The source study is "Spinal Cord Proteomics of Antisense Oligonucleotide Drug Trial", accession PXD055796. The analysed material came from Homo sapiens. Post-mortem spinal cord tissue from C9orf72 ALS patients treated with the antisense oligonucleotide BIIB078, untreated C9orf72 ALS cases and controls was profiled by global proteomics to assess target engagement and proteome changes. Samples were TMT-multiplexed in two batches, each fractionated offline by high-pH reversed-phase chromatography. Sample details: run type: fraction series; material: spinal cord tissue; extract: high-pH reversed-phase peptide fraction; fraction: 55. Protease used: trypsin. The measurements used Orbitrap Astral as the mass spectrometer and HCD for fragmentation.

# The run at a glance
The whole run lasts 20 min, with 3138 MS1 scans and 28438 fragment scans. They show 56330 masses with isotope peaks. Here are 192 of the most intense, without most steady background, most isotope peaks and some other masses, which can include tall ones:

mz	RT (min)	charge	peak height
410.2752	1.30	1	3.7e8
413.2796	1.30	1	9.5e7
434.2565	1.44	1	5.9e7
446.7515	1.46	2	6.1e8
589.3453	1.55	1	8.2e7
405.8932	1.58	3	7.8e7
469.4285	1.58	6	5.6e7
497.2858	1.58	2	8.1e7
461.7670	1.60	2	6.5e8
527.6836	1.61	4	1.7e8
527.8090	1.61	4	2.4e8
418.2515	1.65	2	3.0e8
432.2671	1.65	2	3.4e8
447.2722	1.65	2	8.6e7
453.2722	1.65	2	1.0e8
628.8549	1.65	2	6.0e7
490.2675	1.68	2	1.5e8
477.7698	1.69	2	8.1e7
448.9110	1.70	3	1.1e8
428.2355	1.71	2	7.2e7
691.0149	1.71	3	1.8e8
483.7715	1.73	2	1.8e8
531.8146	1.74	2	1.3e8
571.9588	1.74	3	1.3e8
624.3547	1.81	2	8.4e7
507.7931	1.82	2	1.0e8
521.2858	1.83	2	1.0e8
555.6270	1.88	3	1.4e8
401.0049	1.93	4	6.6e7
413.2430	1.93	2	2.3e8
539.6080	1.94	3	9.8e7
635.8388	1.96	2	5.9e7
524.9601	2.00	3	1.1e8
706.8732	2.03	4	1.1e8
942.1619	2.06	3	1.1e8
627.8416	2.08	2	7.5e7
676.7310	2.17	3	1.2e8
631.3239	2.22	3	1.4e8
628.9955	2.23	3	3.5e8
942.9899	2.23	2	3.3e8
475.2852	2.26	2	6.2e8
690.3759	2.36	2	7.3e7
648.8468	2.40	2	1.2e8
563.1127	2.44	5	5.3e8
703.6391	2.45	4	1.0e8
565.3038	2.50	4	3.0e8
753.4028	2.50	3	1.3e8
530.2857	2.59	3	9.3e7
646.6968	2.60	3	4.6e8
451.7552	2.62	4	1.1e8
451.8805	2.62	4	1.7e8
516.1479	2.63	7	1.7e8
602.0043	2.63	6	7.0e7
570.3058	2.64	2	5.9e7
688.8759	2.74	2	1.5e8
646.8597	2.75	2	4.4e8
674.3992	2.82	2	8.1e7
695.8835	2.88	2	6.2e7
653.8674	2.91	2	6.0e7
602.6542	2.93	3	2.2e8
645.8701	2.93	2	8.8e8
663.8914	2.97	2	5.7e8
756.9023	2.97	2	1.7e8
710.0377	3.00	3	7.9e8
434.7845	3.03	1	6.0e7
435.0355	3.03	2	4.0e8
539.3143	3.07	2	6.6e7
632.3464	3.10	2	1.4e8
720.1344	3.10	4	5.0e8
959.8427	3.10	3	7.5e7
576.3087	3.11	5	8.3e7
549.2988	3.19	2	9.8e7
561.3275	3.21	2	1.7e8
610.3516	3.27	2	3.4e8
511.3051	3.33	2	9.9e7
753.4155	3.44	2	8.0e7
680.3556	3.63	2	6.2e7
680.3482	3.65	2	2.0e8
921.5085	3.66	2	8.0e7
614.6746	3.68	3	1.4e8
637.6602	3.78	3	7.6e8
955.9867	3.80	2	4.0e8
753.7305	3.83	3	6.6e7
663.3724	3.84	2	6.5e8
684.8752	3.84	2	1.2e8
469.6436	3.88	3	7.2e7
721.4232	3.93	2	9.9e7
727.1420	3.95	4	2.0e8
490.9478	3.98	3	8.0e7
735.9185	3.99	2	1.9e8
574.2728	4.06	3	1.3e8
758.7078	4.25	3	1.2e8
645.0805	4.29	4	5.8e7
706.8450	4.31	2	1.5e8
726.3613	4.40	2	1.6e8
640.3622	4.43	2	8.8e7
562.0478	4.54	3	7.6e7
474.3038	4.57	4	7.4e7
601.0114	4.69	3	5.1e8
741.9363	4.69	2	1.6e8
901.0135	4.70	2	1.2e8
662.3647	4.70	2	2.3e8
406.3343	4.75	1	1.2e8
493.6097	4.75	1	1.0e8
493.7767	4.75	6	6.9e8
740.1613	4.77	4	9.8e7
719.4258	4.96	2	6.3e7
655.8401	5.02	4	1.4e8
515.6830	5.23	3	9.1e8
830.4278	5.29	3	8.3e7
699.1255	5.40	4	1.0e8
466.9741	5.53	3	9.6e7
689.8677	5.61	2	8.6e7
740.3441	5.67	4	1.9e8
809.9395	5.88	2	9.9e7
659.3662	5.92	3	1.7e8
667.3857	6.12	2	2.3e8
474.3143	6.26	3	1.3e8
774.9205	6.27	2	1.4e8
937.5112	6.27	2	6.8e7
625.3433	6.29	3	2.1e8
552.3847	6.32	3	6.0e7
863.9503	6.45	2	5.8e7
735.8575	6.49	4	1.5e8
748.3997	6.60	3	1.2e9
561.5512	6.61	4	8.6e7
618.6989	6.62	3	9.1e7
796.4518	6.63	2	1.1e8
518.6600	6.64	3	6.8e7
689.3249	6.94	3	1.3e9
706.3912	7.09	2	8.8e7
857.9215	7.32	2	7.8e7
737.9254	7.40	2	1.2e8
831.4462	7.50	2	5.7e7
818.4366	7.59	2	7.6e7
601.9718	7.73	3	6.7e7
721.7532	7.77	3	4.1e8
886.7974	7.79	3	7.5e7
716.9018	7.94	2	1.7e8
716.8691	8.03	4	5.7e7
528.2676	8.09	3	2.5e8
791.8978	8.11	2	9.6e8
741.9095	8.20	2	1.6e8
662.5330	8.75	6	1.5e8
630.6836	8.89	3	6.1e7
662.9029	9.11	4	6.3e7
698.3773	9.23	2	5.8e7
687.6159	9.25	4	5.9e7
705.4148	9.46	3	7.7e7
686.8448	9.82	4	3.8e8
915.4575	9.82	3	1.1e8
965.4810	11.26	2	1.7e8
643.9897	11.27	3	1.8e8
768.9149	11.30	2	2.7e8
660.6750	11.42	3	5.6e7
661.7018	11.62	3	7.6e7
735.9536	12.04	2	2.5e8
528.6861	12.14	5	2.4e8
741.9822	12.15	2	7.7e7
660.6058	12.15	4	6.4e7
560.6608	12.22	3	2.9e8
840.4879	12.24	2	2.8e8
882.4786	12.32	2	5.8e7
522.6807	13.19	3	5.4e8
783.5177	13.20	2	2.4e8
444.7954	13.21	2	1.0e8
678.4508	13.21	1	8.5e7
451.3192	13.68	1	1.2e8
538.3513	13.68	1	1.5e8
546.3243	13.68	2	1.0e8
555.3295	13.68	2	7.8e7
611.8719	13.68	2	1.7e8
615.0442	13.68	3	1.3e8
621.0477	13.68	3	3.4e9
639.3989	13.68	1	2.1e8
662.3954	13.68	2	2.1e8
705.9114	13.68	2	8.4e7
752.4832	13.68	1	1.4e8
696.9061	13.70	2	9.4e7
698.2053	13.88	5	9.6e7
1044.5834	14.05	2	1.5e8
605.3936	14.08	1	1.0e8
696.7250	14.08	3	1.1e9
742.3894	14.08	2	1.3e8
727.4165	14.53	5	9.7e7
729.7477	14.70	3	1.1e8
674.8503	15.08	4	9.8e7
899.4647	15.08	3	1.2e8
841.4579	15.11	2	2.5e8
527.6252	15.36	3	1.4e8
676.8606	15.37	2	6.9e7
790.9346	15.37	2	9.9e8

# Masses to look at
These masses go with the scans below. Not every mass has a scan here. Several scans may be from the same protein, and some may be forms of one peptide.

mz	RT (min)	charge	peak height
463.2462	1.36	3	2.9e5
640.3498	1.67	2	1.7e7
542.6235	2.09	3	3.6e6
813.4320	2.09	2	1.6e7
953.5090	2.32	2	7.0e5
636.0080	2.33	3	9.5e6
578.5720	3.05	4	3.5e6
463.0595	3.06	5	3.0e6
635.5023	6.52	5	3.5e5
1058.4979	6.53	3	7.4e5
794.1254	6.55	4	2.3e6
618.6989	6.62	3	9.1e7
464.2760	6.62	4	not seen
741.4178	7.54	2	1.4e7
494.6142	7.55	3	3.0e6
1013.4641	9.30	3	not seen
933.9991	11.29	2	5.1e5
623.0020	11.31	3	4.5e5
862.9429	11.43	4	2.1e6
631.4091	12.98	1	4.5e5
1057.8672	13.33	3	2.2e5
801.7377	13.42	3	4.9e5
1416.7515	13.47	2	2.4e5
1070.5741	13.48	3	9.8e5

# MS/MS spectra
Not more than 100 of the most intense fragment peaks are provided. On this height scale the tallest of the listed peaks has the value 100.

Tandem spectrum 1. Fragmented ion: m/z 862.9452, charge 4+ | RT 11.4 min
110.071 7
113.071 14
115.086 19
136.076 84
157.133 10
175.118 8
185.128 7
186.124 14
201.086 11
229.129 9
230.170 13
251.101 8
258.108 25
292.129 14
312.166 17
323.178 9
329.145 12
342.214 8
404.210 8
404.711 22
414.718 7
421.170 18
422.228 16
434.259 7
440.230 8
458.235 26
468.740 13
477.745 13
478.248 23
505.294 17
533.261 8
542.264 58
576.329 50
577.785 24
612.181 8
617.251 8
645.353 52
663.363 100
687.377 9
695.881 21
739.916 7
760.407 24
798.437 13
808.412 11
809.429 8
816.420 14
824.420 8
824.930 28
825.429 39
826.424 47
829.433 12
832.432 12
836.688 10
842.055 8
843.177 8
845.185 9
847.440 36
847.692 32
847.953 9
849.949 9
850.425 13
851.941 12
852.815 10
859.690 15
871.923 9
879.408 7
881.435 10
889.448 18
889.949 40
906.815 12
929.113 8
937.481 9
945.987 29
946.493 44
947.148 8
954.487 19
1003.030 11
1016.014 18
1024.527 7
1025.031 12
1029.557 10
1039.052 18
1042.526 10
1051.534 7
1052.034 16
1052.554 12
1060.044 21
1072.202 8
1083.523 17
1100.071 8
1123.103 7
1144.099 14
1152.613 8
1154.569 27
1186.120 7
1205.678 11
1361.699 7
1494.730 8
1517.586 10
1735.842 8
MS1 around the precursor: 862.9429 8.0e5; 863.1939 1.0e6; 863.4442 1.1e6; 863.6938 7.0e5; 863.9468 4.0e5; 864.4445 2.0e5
Proposed peptide: (tmtpro)-EAASYQEALARLEEEGQSLK(tmtpro)DEM(ox)AR
Confidence: high, 90%
From: Glial fibrillary acidic protein (GFAP, P14136)
Peak annotations:
- 136.076: imm. Y
- 175.118: y1
- 229.129: y2-NH3
- 329.145: int. QEA
- 421.170: int. YQE
- 434.259: b1
- 458.235: y4-CH4SO
- 505.294: b2
- 576.329: b3
- 645.353: b4-H2O
- 663.363: b4
- 798.437: a5
- 808.412: b5-H2O
- 824.420: int. K(tmtpro)DEM(ox)
- 826.424: b5
- 832.432: y19^3
- 954.487: b6
- 1051.534: y6-H2O
- 1052.554: y6-NH3
- 1083.523: b7
- 1154.569: b8
- 1205.678: y8-CH4SO

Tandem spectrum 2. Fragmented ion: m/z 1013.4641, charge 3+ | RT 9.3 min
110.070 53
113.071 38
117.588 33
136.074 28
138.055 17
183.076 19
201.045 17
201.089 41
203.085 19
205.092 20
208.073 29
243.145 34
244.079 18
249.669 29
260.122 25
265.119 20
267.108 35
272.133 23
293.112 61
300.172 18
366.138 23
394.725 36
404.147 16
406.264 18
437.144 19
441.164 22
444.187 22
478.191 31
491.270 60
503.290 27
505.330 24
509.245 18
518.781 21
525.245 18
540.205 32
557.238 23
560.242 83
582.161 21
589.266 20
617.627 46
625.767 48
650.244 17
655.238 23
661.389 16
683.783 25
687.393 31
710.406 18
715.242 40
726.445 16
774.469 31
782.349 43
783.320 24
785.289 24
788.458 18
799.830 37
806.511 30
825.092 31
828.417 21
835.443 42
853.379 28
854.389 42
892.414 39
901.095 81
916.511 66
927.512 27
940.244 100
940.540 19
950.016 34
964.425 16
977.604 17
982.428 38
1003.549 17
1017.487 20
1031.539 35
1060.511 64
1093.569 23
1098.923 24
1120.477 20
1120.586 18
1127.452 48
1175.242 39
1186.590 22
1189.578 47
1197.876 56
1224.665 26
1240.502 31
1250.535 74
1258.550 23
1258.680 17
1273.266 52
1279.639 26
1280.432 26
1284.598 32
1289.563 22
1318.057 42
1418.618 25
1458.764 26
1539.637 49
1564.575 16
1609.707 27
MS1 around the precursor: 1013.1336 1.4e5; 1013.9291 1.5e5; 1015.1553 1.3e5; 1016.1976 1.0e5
Proposed peptide: unknown

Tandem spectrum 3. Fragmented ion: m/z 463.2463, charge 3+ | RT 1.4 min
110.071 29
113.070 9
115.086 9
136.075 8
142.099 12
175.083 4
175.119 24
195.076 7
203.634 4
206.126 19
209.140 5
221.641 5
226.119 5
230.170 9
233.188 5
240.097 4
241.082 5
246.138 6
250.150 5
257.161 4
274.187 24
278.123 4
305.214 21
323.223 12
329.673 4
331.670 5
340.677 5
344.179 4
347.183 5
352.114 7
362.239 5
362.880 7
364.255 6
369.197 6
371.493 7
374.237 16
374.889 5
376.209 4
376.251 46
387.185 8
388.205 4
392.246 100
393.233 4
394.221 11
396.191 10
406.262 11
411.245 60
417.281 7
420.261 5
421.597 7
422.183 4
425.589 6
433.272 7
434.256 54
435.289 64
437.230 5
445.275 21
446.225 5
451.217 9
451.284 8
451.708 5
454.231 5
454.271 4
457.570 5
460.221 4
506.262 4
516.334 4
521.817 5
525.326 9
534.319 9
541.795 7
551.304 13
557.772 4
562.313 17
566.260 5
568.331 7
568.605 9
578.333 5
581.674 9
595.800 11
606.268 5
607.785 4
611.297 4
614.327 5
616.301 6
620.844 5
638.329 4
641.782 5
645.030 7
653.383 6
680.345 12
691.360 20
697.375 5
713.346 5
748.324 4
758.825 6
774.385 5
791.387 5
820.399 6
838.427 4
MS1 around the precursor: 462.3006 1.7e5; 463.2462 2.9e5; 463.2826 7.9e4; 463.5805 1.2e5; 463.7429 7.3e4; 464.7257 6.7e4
Proposed peptide: (tmtpro)-EQEER(cit)HVR
Confidence: high, 90%
From: Glial fibrillary acidic protein (GFAP, P14136)
Peak annotations:
- 110.071: imm. H
- 175.119: y1
- 206.126: y3^2
- 257.161: y2-NH3
- 274.187: y2
- 305.214: intact tag
- 340.677: y5-NH3^2
- 393.233: y3-H2O
- 394.221: y3-NH3
- 406.262: a1
- 411.245: y3
- 434.256: b1
- 457.570: parent-NH3^3
- 534.319: a2
- 551.304: y4-NH3
- 557.772: b6^2
- 562.313: b2
- 568.331: y4
- 680.345: y5-NH3
- 691.360: b3
- 697.375: y5
- 820.399: b4

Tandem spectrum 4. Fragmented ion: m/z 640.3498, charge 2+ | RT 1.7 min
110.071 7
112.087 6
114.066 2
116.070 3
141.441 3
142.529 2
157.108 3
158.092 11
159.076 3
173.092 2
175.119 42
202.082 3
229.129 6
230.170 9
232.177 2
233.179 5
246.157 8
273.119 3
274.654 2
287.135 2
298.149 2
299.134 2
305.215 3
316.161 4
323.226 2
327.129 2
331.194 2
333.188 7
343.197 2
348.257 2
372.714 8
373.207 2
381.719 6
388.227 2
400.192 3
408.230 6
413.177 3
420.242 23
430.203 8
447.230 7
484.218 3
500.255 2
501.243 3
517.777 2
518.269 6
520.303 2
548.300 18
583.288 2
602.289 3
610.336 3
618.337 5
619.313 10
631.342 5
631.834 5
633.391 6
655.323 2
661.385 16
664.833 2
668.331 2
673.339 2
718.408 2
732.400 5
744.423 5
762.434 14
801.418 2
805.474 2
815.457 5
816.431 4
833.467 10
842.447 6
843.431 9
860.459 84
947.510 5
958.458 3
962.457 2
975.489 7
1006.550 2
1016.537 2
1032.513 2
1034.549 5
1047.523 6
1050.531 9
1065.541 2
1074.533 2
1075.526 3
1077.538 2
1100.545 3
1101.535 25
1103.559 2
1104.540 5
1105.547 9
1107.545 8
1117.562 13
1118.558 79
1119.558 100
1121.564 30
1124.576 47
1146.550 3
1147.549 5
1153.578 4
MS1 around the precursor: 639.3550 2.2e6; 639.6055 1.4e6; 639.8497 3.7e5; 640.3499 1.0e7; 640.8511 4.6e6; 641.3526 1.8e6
Proposed peptide: (tmtpro)-DQLTANSAR
Confidence: very high, 99%
From: Glial fibrillary acidic protein (GFAP, P14136)
Peak annotations:
- 112.087: imm. R-NH3
- 157.108: y1-H2O
- 158.092: y1-NH3
- 159.076: int. SA
- 173.092: int. TA
- 175.119: y1
- 202.082: int. NS
- 229.129: y2-NH3
- 246.157: y2
- 273.119: int. ANS
- 287.135: int. TAN
- 305.215: intact tag
- 316.161: y3-NH3
- 333.188: y3
- 343.197: int. QLT
- 420.242: b1
- 430.203: y4-NH3
- 447.230: y4
- 500.255: y5-H2O
- 501.243: y5-NH3
- 518.269: y5
- 520.303: a2
- 548.300: b2
- 602.289: y6-NH3
- 619.313: y6
- 631.342: parent-H2O^2
- 631.834: parent-NH3^2
- 633.391: a3
- 661.385: b3
- 732.400: y7
- 744.423: b4-H2O
- 762.434: b4
- 805.474: a5
- 815.457: b5-H2O
- 833.467: b5
- 842.447: y8-H2O
- 843.431: y8-NH3
- 860.459: y8
- 947.510: b6
- 1006.550: a7
- 1016.537: b7-H2O
- 1034.549: b7

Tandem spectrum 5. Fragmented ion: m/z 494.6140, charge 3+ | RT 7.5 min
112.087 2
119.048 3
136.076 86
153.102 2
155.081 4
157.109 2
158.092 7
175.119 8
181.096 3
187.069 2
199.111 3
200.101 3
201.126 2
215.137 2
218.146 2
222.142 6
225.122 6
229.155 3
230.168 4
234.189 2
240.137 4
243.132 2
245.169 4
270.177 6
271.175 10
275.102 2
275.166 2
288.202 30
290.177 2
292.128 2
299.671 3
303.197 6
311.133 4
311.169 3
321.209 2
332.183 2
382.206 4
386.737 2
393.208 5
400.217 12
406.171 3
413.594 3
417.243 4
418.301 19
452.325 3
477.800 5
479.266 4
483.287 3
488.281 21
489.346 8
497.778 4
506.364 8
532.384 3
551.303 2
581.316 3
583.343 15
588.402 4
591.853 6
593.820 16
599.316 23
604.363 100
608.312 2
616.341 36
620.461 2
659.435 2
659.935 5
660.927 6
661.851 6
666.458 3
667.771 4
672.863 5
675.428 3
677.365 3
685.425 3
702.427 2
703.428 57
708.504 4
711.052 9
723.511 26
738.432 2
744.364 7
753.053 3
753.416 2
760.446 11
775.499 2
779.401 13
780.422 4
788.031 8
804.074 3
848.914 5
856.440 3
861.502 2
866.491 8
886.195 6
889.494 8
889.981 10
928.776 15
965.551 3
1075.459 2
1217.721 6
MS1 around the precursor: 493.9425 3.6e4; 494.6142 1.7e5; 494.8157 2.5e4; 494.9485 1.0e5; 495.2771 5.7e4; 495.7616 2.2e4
Proposed peptide: (tmtpro)-LADVYQAELR
Confidence: very high, 99%
From: Glial fibrillary acidic protein (GFAP, P14136)
Peak annotations:
- 112.087: imm. R-NH3
- 136.076: imm. Y
- 157.109: y1-H2O
- 158.092: y1-NH3
- 175.119: y1
- 187.069: int. AD
- 200.101: int. QA
- 215.137: int. EL-CO
- 225.122: int. EL-H2O
- 243.132: int. EL
- 271.175: y2-NH3
- 288.202: y2
- 292.128: int. YQ
- 299.671: y5-H2O^2
- 400.217: y3-NH3
- 417.243: y3
- 418.301: b1
- 488.281: y4
- 599.316: y5-NH3
- 604.363: b3
- 616.341: y5
- 685.425: b4-H2O
- 703.428: b4
- 779.401: y6
- 866.491: b5

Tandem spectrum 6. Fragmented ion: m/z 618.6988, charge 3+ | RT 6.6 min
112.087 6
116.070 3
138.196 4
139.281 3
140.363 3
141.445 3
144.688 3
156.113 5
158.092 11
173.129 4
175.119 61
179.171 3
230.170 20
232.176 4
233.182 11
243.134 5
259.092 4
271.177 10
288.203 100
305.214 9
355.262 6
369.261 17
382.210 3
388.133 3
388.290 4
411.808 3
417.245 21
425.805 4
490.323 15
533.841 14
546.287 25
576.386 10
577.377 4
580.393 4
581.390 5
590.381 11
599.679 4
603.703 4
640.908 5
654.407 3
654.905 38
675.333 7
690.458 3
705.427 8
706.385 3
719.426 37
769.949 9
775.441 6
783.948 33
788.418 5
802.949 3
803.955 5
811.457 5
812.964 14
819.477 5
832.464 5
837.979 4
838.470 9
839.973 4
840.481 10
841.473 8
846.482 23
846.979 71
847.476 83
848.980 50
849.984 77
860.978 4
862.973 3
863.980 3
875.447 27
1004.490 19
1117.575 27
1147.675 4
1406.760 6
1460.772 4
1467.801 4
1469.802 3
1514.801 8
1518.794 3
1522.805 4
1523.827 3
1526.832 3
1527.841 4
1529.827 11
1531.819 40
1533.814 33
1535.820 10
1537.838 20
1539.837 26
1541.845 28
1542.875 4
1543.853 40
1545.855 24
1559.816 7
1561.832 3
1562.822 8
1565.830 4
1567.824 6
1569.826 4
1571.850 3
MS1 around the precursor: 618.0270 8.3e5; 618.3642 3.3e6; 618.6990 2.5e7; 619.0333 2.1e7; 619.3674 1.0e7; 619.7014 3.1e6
Proposed peptide: (tmtpro)-K(tmtpro)IESLEEEIR
Confidence: very high, 99%
From: Glial fibrillary acidic protein (GFAP, P14136)
Peak annotations:
- 112.087: imm. R-NH3
- 158.092: y1-NH3
- 175.119: y1
- 271.177: y2-NH3
- 288.203: y2
- 305.214: intact tag
- 369.261: b1^2
- 388.133: int. EEE
- 417.245: y3
- 425.805: b2^2
- 490.323: b3^2
- 533.841: b4^2
- 546.287: y4
- 590.381: b5^2
- 654.905: b6^2
- 675.333: y5
- 719.426: b7^2
- 775.441: b8-NH3^2
- 783.948: b8^2
- 788.418: y6
- 840.481: b9^2
- 875.447: y7
- 1004.490: y8
- 1117.575: y9

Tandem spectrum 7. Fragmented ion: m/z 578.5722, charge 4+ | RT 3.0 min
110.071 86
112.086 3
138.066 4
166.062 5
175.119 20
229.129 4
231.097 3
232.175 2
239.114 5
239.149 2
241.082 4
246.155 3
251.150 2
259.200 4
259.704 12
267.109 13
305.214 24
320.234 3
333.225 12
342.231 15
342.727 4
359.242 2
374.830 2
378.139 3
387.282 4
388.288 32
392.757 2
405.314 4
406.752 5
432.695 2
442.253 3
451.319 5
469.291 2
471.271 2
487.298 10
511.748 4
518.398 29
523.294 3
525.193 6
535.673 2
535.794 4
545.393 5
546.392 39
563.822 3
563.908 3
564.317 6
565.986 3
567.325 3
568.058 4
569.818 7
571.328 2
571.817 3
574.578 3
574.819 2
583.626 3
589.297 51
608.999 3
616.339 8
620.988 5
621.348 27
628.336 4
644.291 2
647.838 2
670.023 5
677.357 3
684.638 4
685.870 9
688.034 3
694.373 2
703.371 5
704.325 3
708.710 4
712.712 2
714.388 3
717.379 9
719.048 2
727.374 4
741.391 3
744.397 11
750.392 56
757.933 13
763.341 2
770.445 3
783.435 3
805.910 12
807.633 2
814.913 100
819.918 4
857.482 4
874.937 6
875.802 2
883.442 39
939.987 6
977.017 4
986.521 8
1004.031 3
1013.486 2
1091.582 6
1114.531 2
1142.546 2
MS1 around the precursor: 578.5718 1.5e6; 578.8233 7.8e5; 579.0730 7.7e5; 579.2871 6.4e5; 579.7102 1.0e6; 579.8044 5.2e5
Proposed peptide: K(tmtpro)IHEEEVRELQEQLAR
Confidence: very high, 99%
From: Glial fibrillary acidic protein (GFAP, P14136)
Peak annotations:
- 110.071: imm. H
- 112.086: imm. R-NH3
- 175.119: y1
- 229.129: y2-NH3
- 239.114: int. HE-CO
- 246.155: y2
- 251.150: int. IH
- 267.109: int. HE
- 305.214: intact tag
- 333.225: b3-H2O^2
- 342.231: b3^2
- 359.242: y3
- 405.314: a1
- 406.752: b4^2
- 469.291: y4-H2O
- 471.271: b5^2
- 487.298: y4
- 518.398: a2
- 523.294: b10^3
- 525.193: int. HEEE
- 535.794: b6^2
- 546.392: b2
- 565.986: b11^3
- 571.817: y9^2
- 589.297: y14^3
- 608.999: b12^3
- 616.339: y5
- 621.348: y10^2
- 677.357: y11-NH3^2
- 685.870: y11^2
- 727.374: y6-NH3
- 741.391: y12-H2O^2
- 744.397: y6
- 750.392: y12^2
- 805.910: y13-H2O^2
- 814.913: y13^2
- 857.482: y7
- 874.937: y14-NH3^2
- 883.442: y14^2
- 939.987: y15^2
- 977.017: b13^2
- 986.521: y8

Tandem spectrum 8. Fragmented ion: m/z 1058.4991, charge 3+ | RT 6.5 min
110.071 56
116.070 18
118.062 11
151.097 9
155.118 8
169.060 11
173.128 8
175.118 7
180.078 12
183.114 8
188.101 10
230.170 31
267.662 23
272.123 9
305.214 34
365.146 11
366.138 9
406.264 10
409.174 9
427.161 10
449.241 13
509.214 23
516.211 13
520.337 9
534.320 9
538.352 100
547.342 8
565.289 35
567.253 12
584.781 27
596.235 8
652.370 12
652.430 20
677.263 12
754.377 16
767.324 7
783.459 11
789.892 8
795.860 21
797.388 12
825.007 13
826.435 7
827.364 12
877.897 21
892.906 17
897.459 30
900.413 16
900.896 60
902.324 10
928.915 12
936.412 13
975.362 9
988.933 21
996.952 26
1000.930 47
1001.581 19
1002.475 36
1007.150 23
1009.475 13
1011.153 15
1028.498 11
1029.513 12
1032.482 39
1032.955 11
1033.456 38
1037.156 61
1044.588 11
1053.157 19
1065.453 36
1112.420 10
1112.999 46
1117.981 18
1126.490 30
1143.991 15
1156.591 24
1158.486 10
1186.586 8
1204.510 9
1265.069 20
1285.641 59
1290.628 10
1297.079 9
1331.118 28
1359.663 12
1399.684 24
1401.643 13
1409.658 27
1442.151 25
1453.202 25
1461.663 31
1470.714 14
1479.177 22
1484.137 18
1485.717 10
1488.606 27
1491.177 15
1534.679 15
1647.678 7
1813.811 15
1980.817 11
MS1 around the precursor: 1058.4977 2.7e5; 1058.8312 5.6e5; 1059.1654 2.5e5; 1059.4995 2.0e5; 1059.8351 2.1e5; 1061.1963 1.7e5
Proposed peptide: (tmtpro)-TQYEAMASSNM(ox)HEAEEWYRSK(tmtpro) at M+1
Confidence: high, 95%
From: Glial fibrillary acidic protein (GFAP, P14136)
Peak annotations:
- 110.071: imm. H
- 305.214: intact tag
- 406.264: b1
- 516.211: int. AEEW
- 520.337: y2-H2O
- 534.320: b2
- 538.352: y2
- 826.435: b4
- 827.364: b12-H2O^2
- 897.459: b5
- 900.896: b13^2
- 936.412: b14^2
- 1000.930: b15^2
- 1028.498: b6
- 1065.453: b16^2
- 1158.486: b17^2
- 1186.586: b8
- 1534.679: b11

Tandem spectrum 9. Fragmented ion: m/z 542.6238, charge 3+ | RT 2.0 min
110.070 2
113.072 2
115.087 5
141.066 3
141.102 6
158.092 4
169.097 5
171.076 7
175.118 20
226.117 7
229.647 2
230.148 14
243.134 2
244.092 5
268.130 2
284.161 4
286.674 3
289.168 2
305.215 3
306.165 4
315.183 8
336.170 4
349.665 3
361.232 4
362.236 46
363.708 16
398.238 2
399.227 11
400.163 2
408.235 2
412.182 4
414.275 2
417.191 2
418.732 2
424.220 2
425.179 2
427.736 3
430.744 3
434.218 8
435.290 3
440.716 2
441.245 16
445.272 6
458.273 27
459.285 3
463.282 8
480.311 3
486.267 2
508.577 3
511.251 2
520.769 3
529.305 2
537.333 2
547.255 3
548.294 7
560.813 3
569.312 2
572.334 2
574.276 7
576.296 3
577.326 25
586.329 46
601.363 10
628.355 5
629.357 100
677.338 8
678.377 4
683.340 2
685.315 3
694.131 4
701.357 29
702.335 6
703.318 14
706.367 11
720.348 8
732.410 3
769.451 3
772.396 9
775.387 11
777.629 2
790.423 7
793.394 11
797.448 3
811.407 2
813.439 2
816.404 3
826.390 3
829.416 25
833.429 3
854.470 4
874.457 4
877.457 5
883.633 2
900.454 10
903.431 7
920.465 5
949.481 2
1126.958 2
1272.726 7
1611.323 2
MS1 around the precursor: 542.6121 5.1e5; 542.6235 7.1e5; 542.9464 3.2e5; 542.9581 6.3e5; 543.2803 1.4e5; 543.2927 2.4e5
Proposed peptide: (tmtpro)-GTNESLERQ(deam)MR
Confidence: high, 90%
From: Glial fibrillary acidic protein (GFAP, P14136) (or a close relative)
Peak annotations:
- 158.092: y1-NH3
- 175.118: y1
- 305.215: intact tag
- 362.236: b1
- 417.191: y3-H2O
- 435.290: a2
- 445.272: b2-H2O
- 463.282: b2
- 486.267: int. SLER
- 574.276: y4-NH3
- 577.326: b3
- 678.377: a4
- 702.335: y5-H2O
- 703.318: y5-NH3
- 706.367: b4
- 720.348: y5
- 775.387: b5-H2O
- 793.394: b5
- 816.404: y6-NH3
- 833.429: y6
- 903.431: y7-NH3
- 920.465: y7

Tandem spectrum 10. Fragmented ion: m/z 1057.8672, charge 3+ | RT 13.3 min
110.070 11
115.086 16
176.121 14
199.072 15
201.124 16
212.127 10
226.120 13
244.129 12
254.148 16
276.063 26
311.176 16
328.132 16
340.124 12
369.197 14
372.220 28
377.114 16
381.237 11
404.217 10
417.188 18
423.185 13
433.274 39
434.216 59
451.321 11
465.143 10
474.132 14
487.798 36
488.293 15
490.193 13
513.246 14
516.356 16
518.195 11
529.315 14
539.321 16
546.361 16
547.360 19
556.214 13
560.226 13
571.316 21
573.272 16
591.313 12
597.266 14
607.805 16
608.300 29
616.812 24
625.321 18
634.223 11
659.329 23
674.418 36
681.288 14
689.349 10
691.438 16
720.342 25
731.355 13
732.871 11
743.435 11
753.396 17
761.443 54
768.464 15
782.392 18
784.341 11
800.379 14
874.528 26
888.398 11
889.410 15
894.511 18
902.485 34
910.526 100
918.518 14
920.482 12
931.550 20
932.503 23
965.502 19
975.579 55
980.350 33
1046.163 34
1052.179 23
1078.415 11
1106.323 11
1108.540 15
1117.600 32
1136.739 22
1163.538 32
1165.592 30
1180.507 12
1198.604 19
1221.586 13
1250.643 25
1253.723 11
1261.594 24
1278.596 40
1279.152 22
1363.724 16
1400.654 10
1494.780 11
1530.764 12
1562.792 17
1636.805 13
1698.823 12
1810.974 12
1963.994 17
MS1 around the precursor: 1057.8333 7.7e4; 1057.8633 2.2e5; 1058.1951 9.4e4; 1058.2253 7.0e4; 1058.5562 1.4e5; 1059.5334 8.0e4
Proposed peptide: (tmtpro)-QLQSLTC(cam)DLESLRGTNESLERQ(deam)MR at M+2
Confidence: low, 60%
Alternative assignments: (tmtpro)-QLQSLTC(cam)DLESLRGTN(deam)ESLERQMR at M+2 (very low, 20%)
From: Glial fibrillary acidic protein (GFAP, P14136), if the peptide is right
Peak annotations (best match):
- 377.114: int. TC(cam)D
- 433.274: b1
- 518.195: int. C(cam)DLE
- 546.361: b2
- 547.360: b2 M+1
- 573.272: y9-H2O^2
- 591.313: y4
- 674.418: b3
- 720.342: y5
- 743.435: b4-H2O
- 761.443: b4
- 874.528: b5
- 975.579: b6
- 1117.600: b7-H2O
- 1163.538: y9
- 1250.643: b8
- 1363.724: b9
- 1562.792: b11-NH3

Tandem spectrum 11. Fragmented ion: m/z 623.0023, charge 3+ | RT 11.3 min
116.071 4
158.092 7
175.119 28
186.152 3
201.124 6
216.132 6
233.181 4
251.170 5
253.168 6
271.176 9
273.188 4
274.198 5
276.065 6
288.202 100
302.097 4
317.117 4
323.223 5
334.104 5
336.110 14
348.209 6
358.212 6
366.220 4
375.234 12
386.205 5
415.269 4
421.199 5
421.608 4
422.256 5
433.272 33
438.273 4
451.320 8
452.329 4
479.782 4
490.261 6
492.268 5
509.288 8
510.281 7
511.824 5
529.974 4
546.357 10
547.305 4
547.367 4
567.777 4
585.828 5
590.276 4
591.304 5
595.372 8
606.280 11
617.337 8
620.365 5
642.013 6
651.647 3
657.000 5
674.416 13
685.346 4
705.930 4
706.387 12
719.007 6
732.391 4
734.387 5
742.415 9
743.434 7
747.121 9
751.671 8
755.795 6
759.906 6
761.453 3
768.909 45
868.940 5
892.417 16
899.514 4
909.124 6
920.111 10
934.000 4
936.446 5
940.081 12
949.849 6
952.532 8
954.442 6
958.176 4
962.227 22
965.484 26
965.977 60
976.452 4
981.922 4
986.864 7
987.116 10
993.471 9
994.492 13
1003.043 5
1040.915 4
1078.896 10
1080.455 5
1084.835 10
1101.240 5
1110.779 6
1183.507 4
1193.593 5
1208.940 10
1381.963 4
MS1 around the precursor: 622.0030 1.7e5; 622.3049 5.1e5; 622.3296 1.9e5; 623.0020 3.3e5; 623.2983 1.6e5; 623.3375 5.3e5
Proposed peptide: (tmtpro)-QLQSLTC(cam)DLESLR
Confidence: very high, 99%
From: Glial fibrillary acidic protein (GFAP, P14136)
Peak annotations:
- 158.092: y1-NH3
- 175.119: y1
- 271.176: y2-NH3
- 288.202: y2
- 358.212: y3-NH3
- 375.234: y3
- 433.272: b1
- 546.357: b2
- 617.337: parent-NH3^3
- 674.416: b3
- 732.391: y6
- 743.434: b4-H2O
- 761.453: b4
- 892.417: y7
- 934.000: parent^2
- 976.452: y8-NH3
- 993.471: y8
- 1193.593: y10

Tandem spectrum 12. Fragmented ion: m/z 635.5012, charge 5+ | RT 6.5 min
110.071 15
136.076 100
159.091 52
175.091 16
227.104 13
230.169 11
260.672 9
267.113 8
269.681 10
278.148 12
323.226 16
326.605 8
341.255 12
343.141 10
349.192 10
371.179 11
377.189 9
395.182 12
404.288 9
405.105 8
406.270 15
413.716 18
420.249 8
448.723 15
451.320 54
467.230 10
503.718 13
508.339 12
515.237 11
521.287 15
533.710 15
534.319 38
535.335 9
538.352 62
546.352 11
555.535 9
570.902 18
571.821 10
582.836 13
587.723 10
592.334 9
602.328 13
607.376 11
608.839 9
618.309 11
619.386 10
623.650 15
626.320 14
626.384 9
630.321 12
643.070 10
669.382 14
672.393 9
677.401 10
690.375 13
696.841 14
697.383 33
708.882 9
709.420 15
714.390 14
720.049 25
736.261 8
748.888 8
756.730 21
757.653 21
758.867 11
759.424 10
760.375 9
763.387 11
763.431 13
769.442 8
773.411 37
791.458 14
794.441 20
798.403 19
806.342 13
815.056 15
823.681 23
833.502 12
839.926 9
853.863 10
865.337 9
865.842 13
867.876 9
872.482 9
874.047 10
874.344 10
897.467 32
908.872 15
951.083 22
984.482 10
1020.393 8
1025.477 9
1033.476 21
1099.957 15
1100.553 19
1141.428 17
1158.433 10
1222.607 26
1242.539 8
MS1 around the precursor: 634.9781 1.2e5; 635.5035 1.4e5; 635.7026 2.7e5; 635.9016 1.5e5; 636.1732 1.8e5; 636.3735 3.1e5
Proposed peptide: (tmtpro)-TQYEAM(ox)ASSN(deam)MHEAEEWYRSK(tmtpro)
Confidence: very low, 30%
From: Glial fibrillary acidic protein (GFAP, P14136), if the peptide is right
Peak annotations:
- 110.071: imm. H
- 136.076: imm. Y
- 159.091: imm. W
- 260.672: y2-H2O^2
- 269.681: y2^2
- 451.320: y1
- 534.319: b2
- 538.352: y2
- 669.382: a3
- 697.383: b3
- 897.467: b5

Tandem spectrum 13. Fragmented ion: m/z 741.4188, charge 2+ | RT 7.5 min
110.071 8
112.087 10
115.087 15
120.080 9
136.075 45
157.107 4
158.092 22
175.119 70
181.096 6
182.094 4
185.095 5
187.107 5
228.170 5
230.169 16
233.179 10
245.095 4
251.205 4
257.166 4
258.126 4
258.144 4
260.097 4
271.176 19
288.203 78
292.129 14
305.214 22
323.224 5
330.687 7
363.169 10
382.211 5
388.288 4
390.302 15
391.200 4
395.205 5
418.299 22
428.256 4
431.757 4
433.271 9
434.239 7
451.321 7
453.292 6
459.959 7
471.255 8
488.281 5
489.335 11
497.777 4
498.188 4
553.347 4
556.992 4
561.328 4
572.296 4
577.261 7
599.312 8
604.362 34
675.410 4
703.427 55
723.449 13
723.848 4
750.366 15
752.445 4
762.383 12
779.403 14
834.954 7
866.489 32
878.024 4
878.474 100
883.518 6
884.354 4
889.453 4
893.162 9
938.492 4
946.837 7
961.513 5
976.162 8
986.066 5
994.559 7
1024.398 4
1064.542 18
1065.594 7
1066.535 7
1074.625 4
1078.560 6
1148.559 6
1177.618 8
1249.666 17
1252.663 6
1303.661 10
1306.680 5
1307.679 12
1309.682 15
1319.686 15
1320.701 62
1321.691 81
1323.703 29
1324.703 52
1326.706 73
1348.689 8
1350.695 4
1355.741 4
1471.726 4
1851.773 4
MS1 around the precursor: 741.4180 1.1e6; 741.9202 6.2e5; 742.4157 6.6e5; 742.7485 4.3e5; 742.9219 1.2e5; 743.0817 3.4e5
The same neutral mass as scan 5, in a different charge state and at about the same time. Shared peaks include scan 5's b1, b3, b4, b5, y1, y2, y4 and y6.
Proposed peptide: (tmtpro)-LADVYQAELR
Confidence: very high, 99%
From: Glial fibrillary acidic protein (GFAP, P14136)
Peak annotations:
- 112.087: imm. R-NH3
- 136.075: imm. Y
- 157.107: y1-H2O
- 158.092: y1-NH3
- 175.119: y1
- 271.176: y2-NH3
- 288.203: y2
- 292.129: int. YQ
- 305.214: intact tag
- 363.169: int. YQA
- 390.302: a1
- 391.200: int. VYQ
- 418.299: b1
- 471.255: y4-NH3
- 488.281: y4
- 489.335: b2
- 599.312: y5-NH3
- 604.362: b3
- 703.427: b4
- 762.383: y6-NH3
- 779.403: y6
- 866.489: b5
- 878.474: y7
- 994.559: b6
- 1064.542: y9
- 1065.594: b7
- 1177.618: b8-NH3

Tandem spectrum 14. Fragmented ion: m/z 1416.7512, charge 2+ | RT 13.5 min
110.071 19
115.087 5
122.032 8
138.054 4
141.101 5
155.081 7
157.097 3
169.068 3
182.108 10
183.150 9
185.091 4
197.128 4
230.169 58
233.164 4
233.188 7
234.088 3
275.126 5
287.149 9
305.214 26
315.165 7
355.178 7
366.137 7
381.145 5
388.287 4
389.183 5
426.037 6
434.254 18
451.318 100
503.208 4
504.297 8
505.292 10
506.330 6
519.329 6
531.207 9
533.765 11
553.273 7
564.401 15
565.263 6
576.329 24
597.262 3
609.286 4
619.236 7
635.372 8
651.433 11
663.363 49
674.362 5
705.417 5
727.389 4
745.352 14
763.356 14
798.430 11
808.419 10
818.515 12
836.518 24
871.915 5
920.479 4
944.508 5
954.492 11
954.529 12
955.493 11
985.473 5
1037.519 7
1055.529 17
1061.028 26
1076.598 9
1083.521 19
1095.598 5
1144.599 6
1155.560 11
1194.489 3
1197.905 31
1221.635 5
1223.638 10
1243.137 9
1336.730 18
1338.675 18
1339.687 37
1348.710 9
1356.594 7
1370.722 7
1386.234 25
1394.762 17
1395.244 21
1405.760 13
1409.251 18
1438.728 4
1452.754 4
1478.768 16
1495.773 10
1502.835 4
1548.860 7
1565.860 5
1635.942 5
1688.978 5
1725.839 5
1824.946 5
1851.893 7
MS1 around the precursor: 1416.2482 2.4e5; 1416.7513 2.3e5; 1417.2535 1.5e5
Proposed peptide: (tmtpro)-EAASYQEALARLEEEGQSLK(tmtpro) at M+2
Confidence: low, 50%
Alternative assignments: (tmtpro)-EAASYQ(deam)EALARLEEEGQSLK(tmtpro) at M+1 (low, 40%)
From: Glial fibrillary acidic protein (GFAP, P14136)
Peak annotations (best match):
- 305.214: intact tag
- 434.254: b1
- 451.318: y1
- 505.292: b2
- 564.401: y2
- 576.329: b3
- 651.433: y3
- 663.363: b4
- 808.419: b5-H2O
- 836.518: y5
- 954.492: b6
- 955.493: b6 M+1
- 1055.529: a7
- 1076.598: y7-H2O
- 1083.521: b7
- 1223.638: y8
- 1336.730: y9
- 1338.675: b10
- 1339.687: b10 M+1

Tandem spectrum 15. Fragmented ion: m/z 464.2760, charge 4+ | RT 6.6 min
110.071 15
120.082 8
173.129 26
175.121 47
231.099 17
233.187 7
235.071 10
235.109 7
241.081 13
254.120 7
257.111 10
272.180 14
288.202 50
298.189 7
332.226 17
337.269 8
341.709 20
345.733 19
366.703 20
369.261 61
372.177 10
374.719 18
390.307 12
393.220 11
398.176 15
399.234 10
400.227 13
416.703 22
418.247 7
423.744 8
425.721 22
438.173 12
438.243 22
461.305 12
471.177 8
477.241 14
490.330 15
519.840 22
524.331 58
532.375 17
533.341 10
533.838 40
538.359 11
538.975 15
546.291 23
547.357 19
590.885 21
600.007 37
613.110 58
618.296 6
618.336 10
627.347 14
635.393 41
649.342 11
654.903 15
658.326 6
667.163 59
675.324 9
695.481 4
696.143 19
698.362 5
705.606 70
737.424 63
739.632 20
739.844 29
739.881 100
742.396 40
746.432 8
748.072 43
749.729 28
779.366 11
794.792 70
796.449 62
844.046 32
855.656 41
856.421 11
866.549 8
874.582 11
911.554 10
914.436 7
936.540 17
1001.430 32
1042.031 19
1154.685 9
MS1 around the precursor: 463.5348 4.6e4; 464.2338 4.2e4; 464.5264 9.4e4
The same neutral mass as scan 6, at another charge and at about the same time. The peaks in common include scan 6's b1^2, b3^2, b4^2, b6^2, y1, y2, y4 and y5.
Proposed peptide: (tmtpro)-K(tmtpro)IESLEEEIR
Confidence: high, 90%
From: Glial fibrillary acidic protein (GFAP, P14136)
Peak annotations:
- 175.121: y1
- 288.202: y2
- 369.261: b1^2
- 399.234: y3-H2O
- 490.330: b3^2
- 533.838: b4^2
- 546.291: y4
- 654.903: b6^2
- 675.324: y5

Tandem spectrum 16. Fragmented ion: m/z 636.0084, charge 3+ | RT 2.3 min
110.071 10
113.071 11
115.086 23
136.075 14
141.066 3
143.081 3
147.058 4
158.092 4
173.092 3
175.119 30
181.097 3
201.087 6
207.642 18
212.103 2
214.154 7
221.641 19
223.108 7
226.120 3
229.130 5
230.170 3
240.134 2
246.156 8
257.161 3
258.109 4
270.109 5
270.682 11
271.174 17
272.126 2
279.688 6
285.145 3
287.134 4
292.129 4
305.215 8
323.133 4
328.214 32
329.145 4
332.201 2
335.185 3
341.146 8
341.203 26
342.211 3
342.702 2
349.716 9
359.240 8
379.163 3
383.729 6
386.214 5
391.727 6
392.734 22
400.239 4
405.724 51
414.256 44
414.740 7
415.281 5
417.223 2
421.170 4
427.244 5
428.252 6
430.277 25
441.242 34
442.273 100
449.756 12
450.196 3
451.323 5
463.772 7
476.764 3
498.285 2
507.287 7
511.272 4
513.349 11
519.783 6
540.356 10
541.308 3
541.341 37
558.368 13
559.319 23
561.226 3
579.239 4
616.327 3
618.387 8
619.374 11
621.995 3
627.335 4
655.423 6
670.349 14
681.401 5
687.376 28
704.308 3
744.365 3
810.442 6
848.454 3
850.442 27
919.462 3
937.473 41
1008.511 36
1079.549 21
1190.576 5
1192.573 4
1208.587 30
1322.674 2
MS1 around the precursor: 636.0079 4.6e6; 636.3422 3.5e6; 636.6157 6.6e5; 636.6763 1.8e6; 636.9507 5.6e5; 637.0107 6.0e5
Proposed peptide: (tmtpro)-HVR(cit)EAASYQEALAR
Confidence: high, 90%
From: Glial fibrillary acidic protein (GFAP, P14136)
Peak annotations:
- 110.071: imm. H
- 115.086: int. AA-CO
- 136.075: imm. Y
- 143.081: int. AA
- 158.092: y1-NH3
- 173.092: int. EA-CO
- 175.119: y1
- 201.087: int. EA
- 221.641: b1^2
- 229.130: y2-NH3
- 246.156: y2
- 257.161: int. VR(cit)
- 258.109: int. QE
- 271.174: b2^2
- 287.134: int. R(cit)E
- 292.129: int. YQ
- 305.215: intact tag
- 329.145: int. QEA
- 335.185: y6-H2O^2
- 341.203: b3-NH3^2
- 342.211: y3-NH3
- 349.716: b3^2
- 359.240: y3
- 379.163: int. SYQ
- 405.724: b4-NH3^2
- 421.170: int. YQE
- 430.277: y4
- 441.242: b5-NH3^2
- 442.273: b1
- 449.756: b5^2
- 450.196: int. ASYQ
- 476.764: b6-NH3^2
- 513.349: a2
- 519.783: b7-H2O^2
- 541.308: y5-H2O
- 541.341: b2
- 559.319: y5
- 670.349: y6-NH3
- 681.401: b3-NH3
- 687.376: y6
- 810.442: b4-NH3
- 850.442: y7
- 919.462: y8-H2O
- 937.473: y8
- 1008.511: y9
- 1079.549: y10
- 1190.576: y11-H2O
- 1208.587: y11

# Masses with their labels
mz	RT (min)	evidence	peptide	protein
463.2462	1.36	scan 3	(tmtpro)-EQEER(cit)HVR	GFAP
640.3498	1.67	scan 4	(tmtpro)-DQLTANSAR	GFAP
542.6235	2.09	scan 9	(tmtpro)-GTNESLERQ(deam)MR	GFAP (or a close relative)
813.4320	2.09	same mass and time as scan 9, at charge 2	(tmtpro)-GTNESLERQ(deam)MR	GFAP (or a close relative)
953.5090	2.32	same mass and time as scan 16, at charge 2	(tmtpro)-HVR(cit)EAASYQEALAR	GFAP
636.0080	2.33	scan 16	(tmtpro)-HVR(cit)EAASYQEALAR	GFAP
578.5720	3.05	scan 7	K(tmtpro)IHEEEVRELQEQLAR	GFAP
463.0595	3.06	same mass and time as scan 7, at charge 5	K(tmtpro)IHEEEVRELQEQLAR	GFAP
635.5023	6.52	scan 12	(tmtpro)-TQYEAM(ox)ASSN(deam)MHEAEEWYRSK(tmtpro) (only a guess)	GFAP, if the peptide is right
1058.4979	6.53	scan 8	(tmtpro)-TQYEAMASSNM(ox)HEAEEWYRSK(tmtpro) at M+1	GFAP
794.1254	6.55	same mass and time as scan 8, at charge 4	(tmtpro)-TQYEAMASSNM(ox)HEAEEWYRSK(tmtpro) at M+1	GFAP
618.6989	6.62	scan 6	(tmtpro)-K(tmtpro)IESLEEEIR	GFAP
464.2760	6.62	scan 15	(tmtpro)-K(tmtpro)IESLEEEIR	GFAP
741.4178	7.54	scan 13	(tmtpro)-LADVYQAELR	GFAP
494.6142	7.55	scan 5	(tmtpro)-LADVYQAELR	GFAP
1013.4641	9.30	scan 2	unknown	-
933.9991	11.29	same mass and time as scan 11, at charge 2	(tmtpro)-QLQSLTC(cam)DLESLR	GFAP
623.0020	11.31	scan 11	(tmtpro)-QLQSLTC(cam)DLESLR	GFAP
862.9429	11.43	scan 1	(tmtpro)-EAASYQEALARLEEEGQSLK(tmtpro)DEM(ox)AR	GFAP
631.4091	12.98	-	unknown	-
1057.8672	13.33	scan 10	(tmtpro)-QLQSLTC(cam)DLESLRGTNESLERQ(deam)MR at M+2 (uncertain)	GFAP, if the peptide is right
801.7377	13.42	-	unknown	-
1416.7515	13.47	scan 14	(tmtpro)-EAASYQEALARLEEEGQSLK(tmtpro) at M+2 (uncertain)	GFAP
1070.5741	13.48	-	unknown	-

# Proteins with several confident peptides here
- Scans 1, 3, 4, 5, 6, 7, 8, 9, 11, 13, 14, 15 and 16: 11 peptides of Glial fibrillary acidic protein (GFAP, P14136). These scans cover residues 112-121, 128-136, 189-198, 202-217, 240-260 and 288-344 of its 432 residues. 1 of the peptides could also come from a close relative. Scans 10 and 12 may belong here too.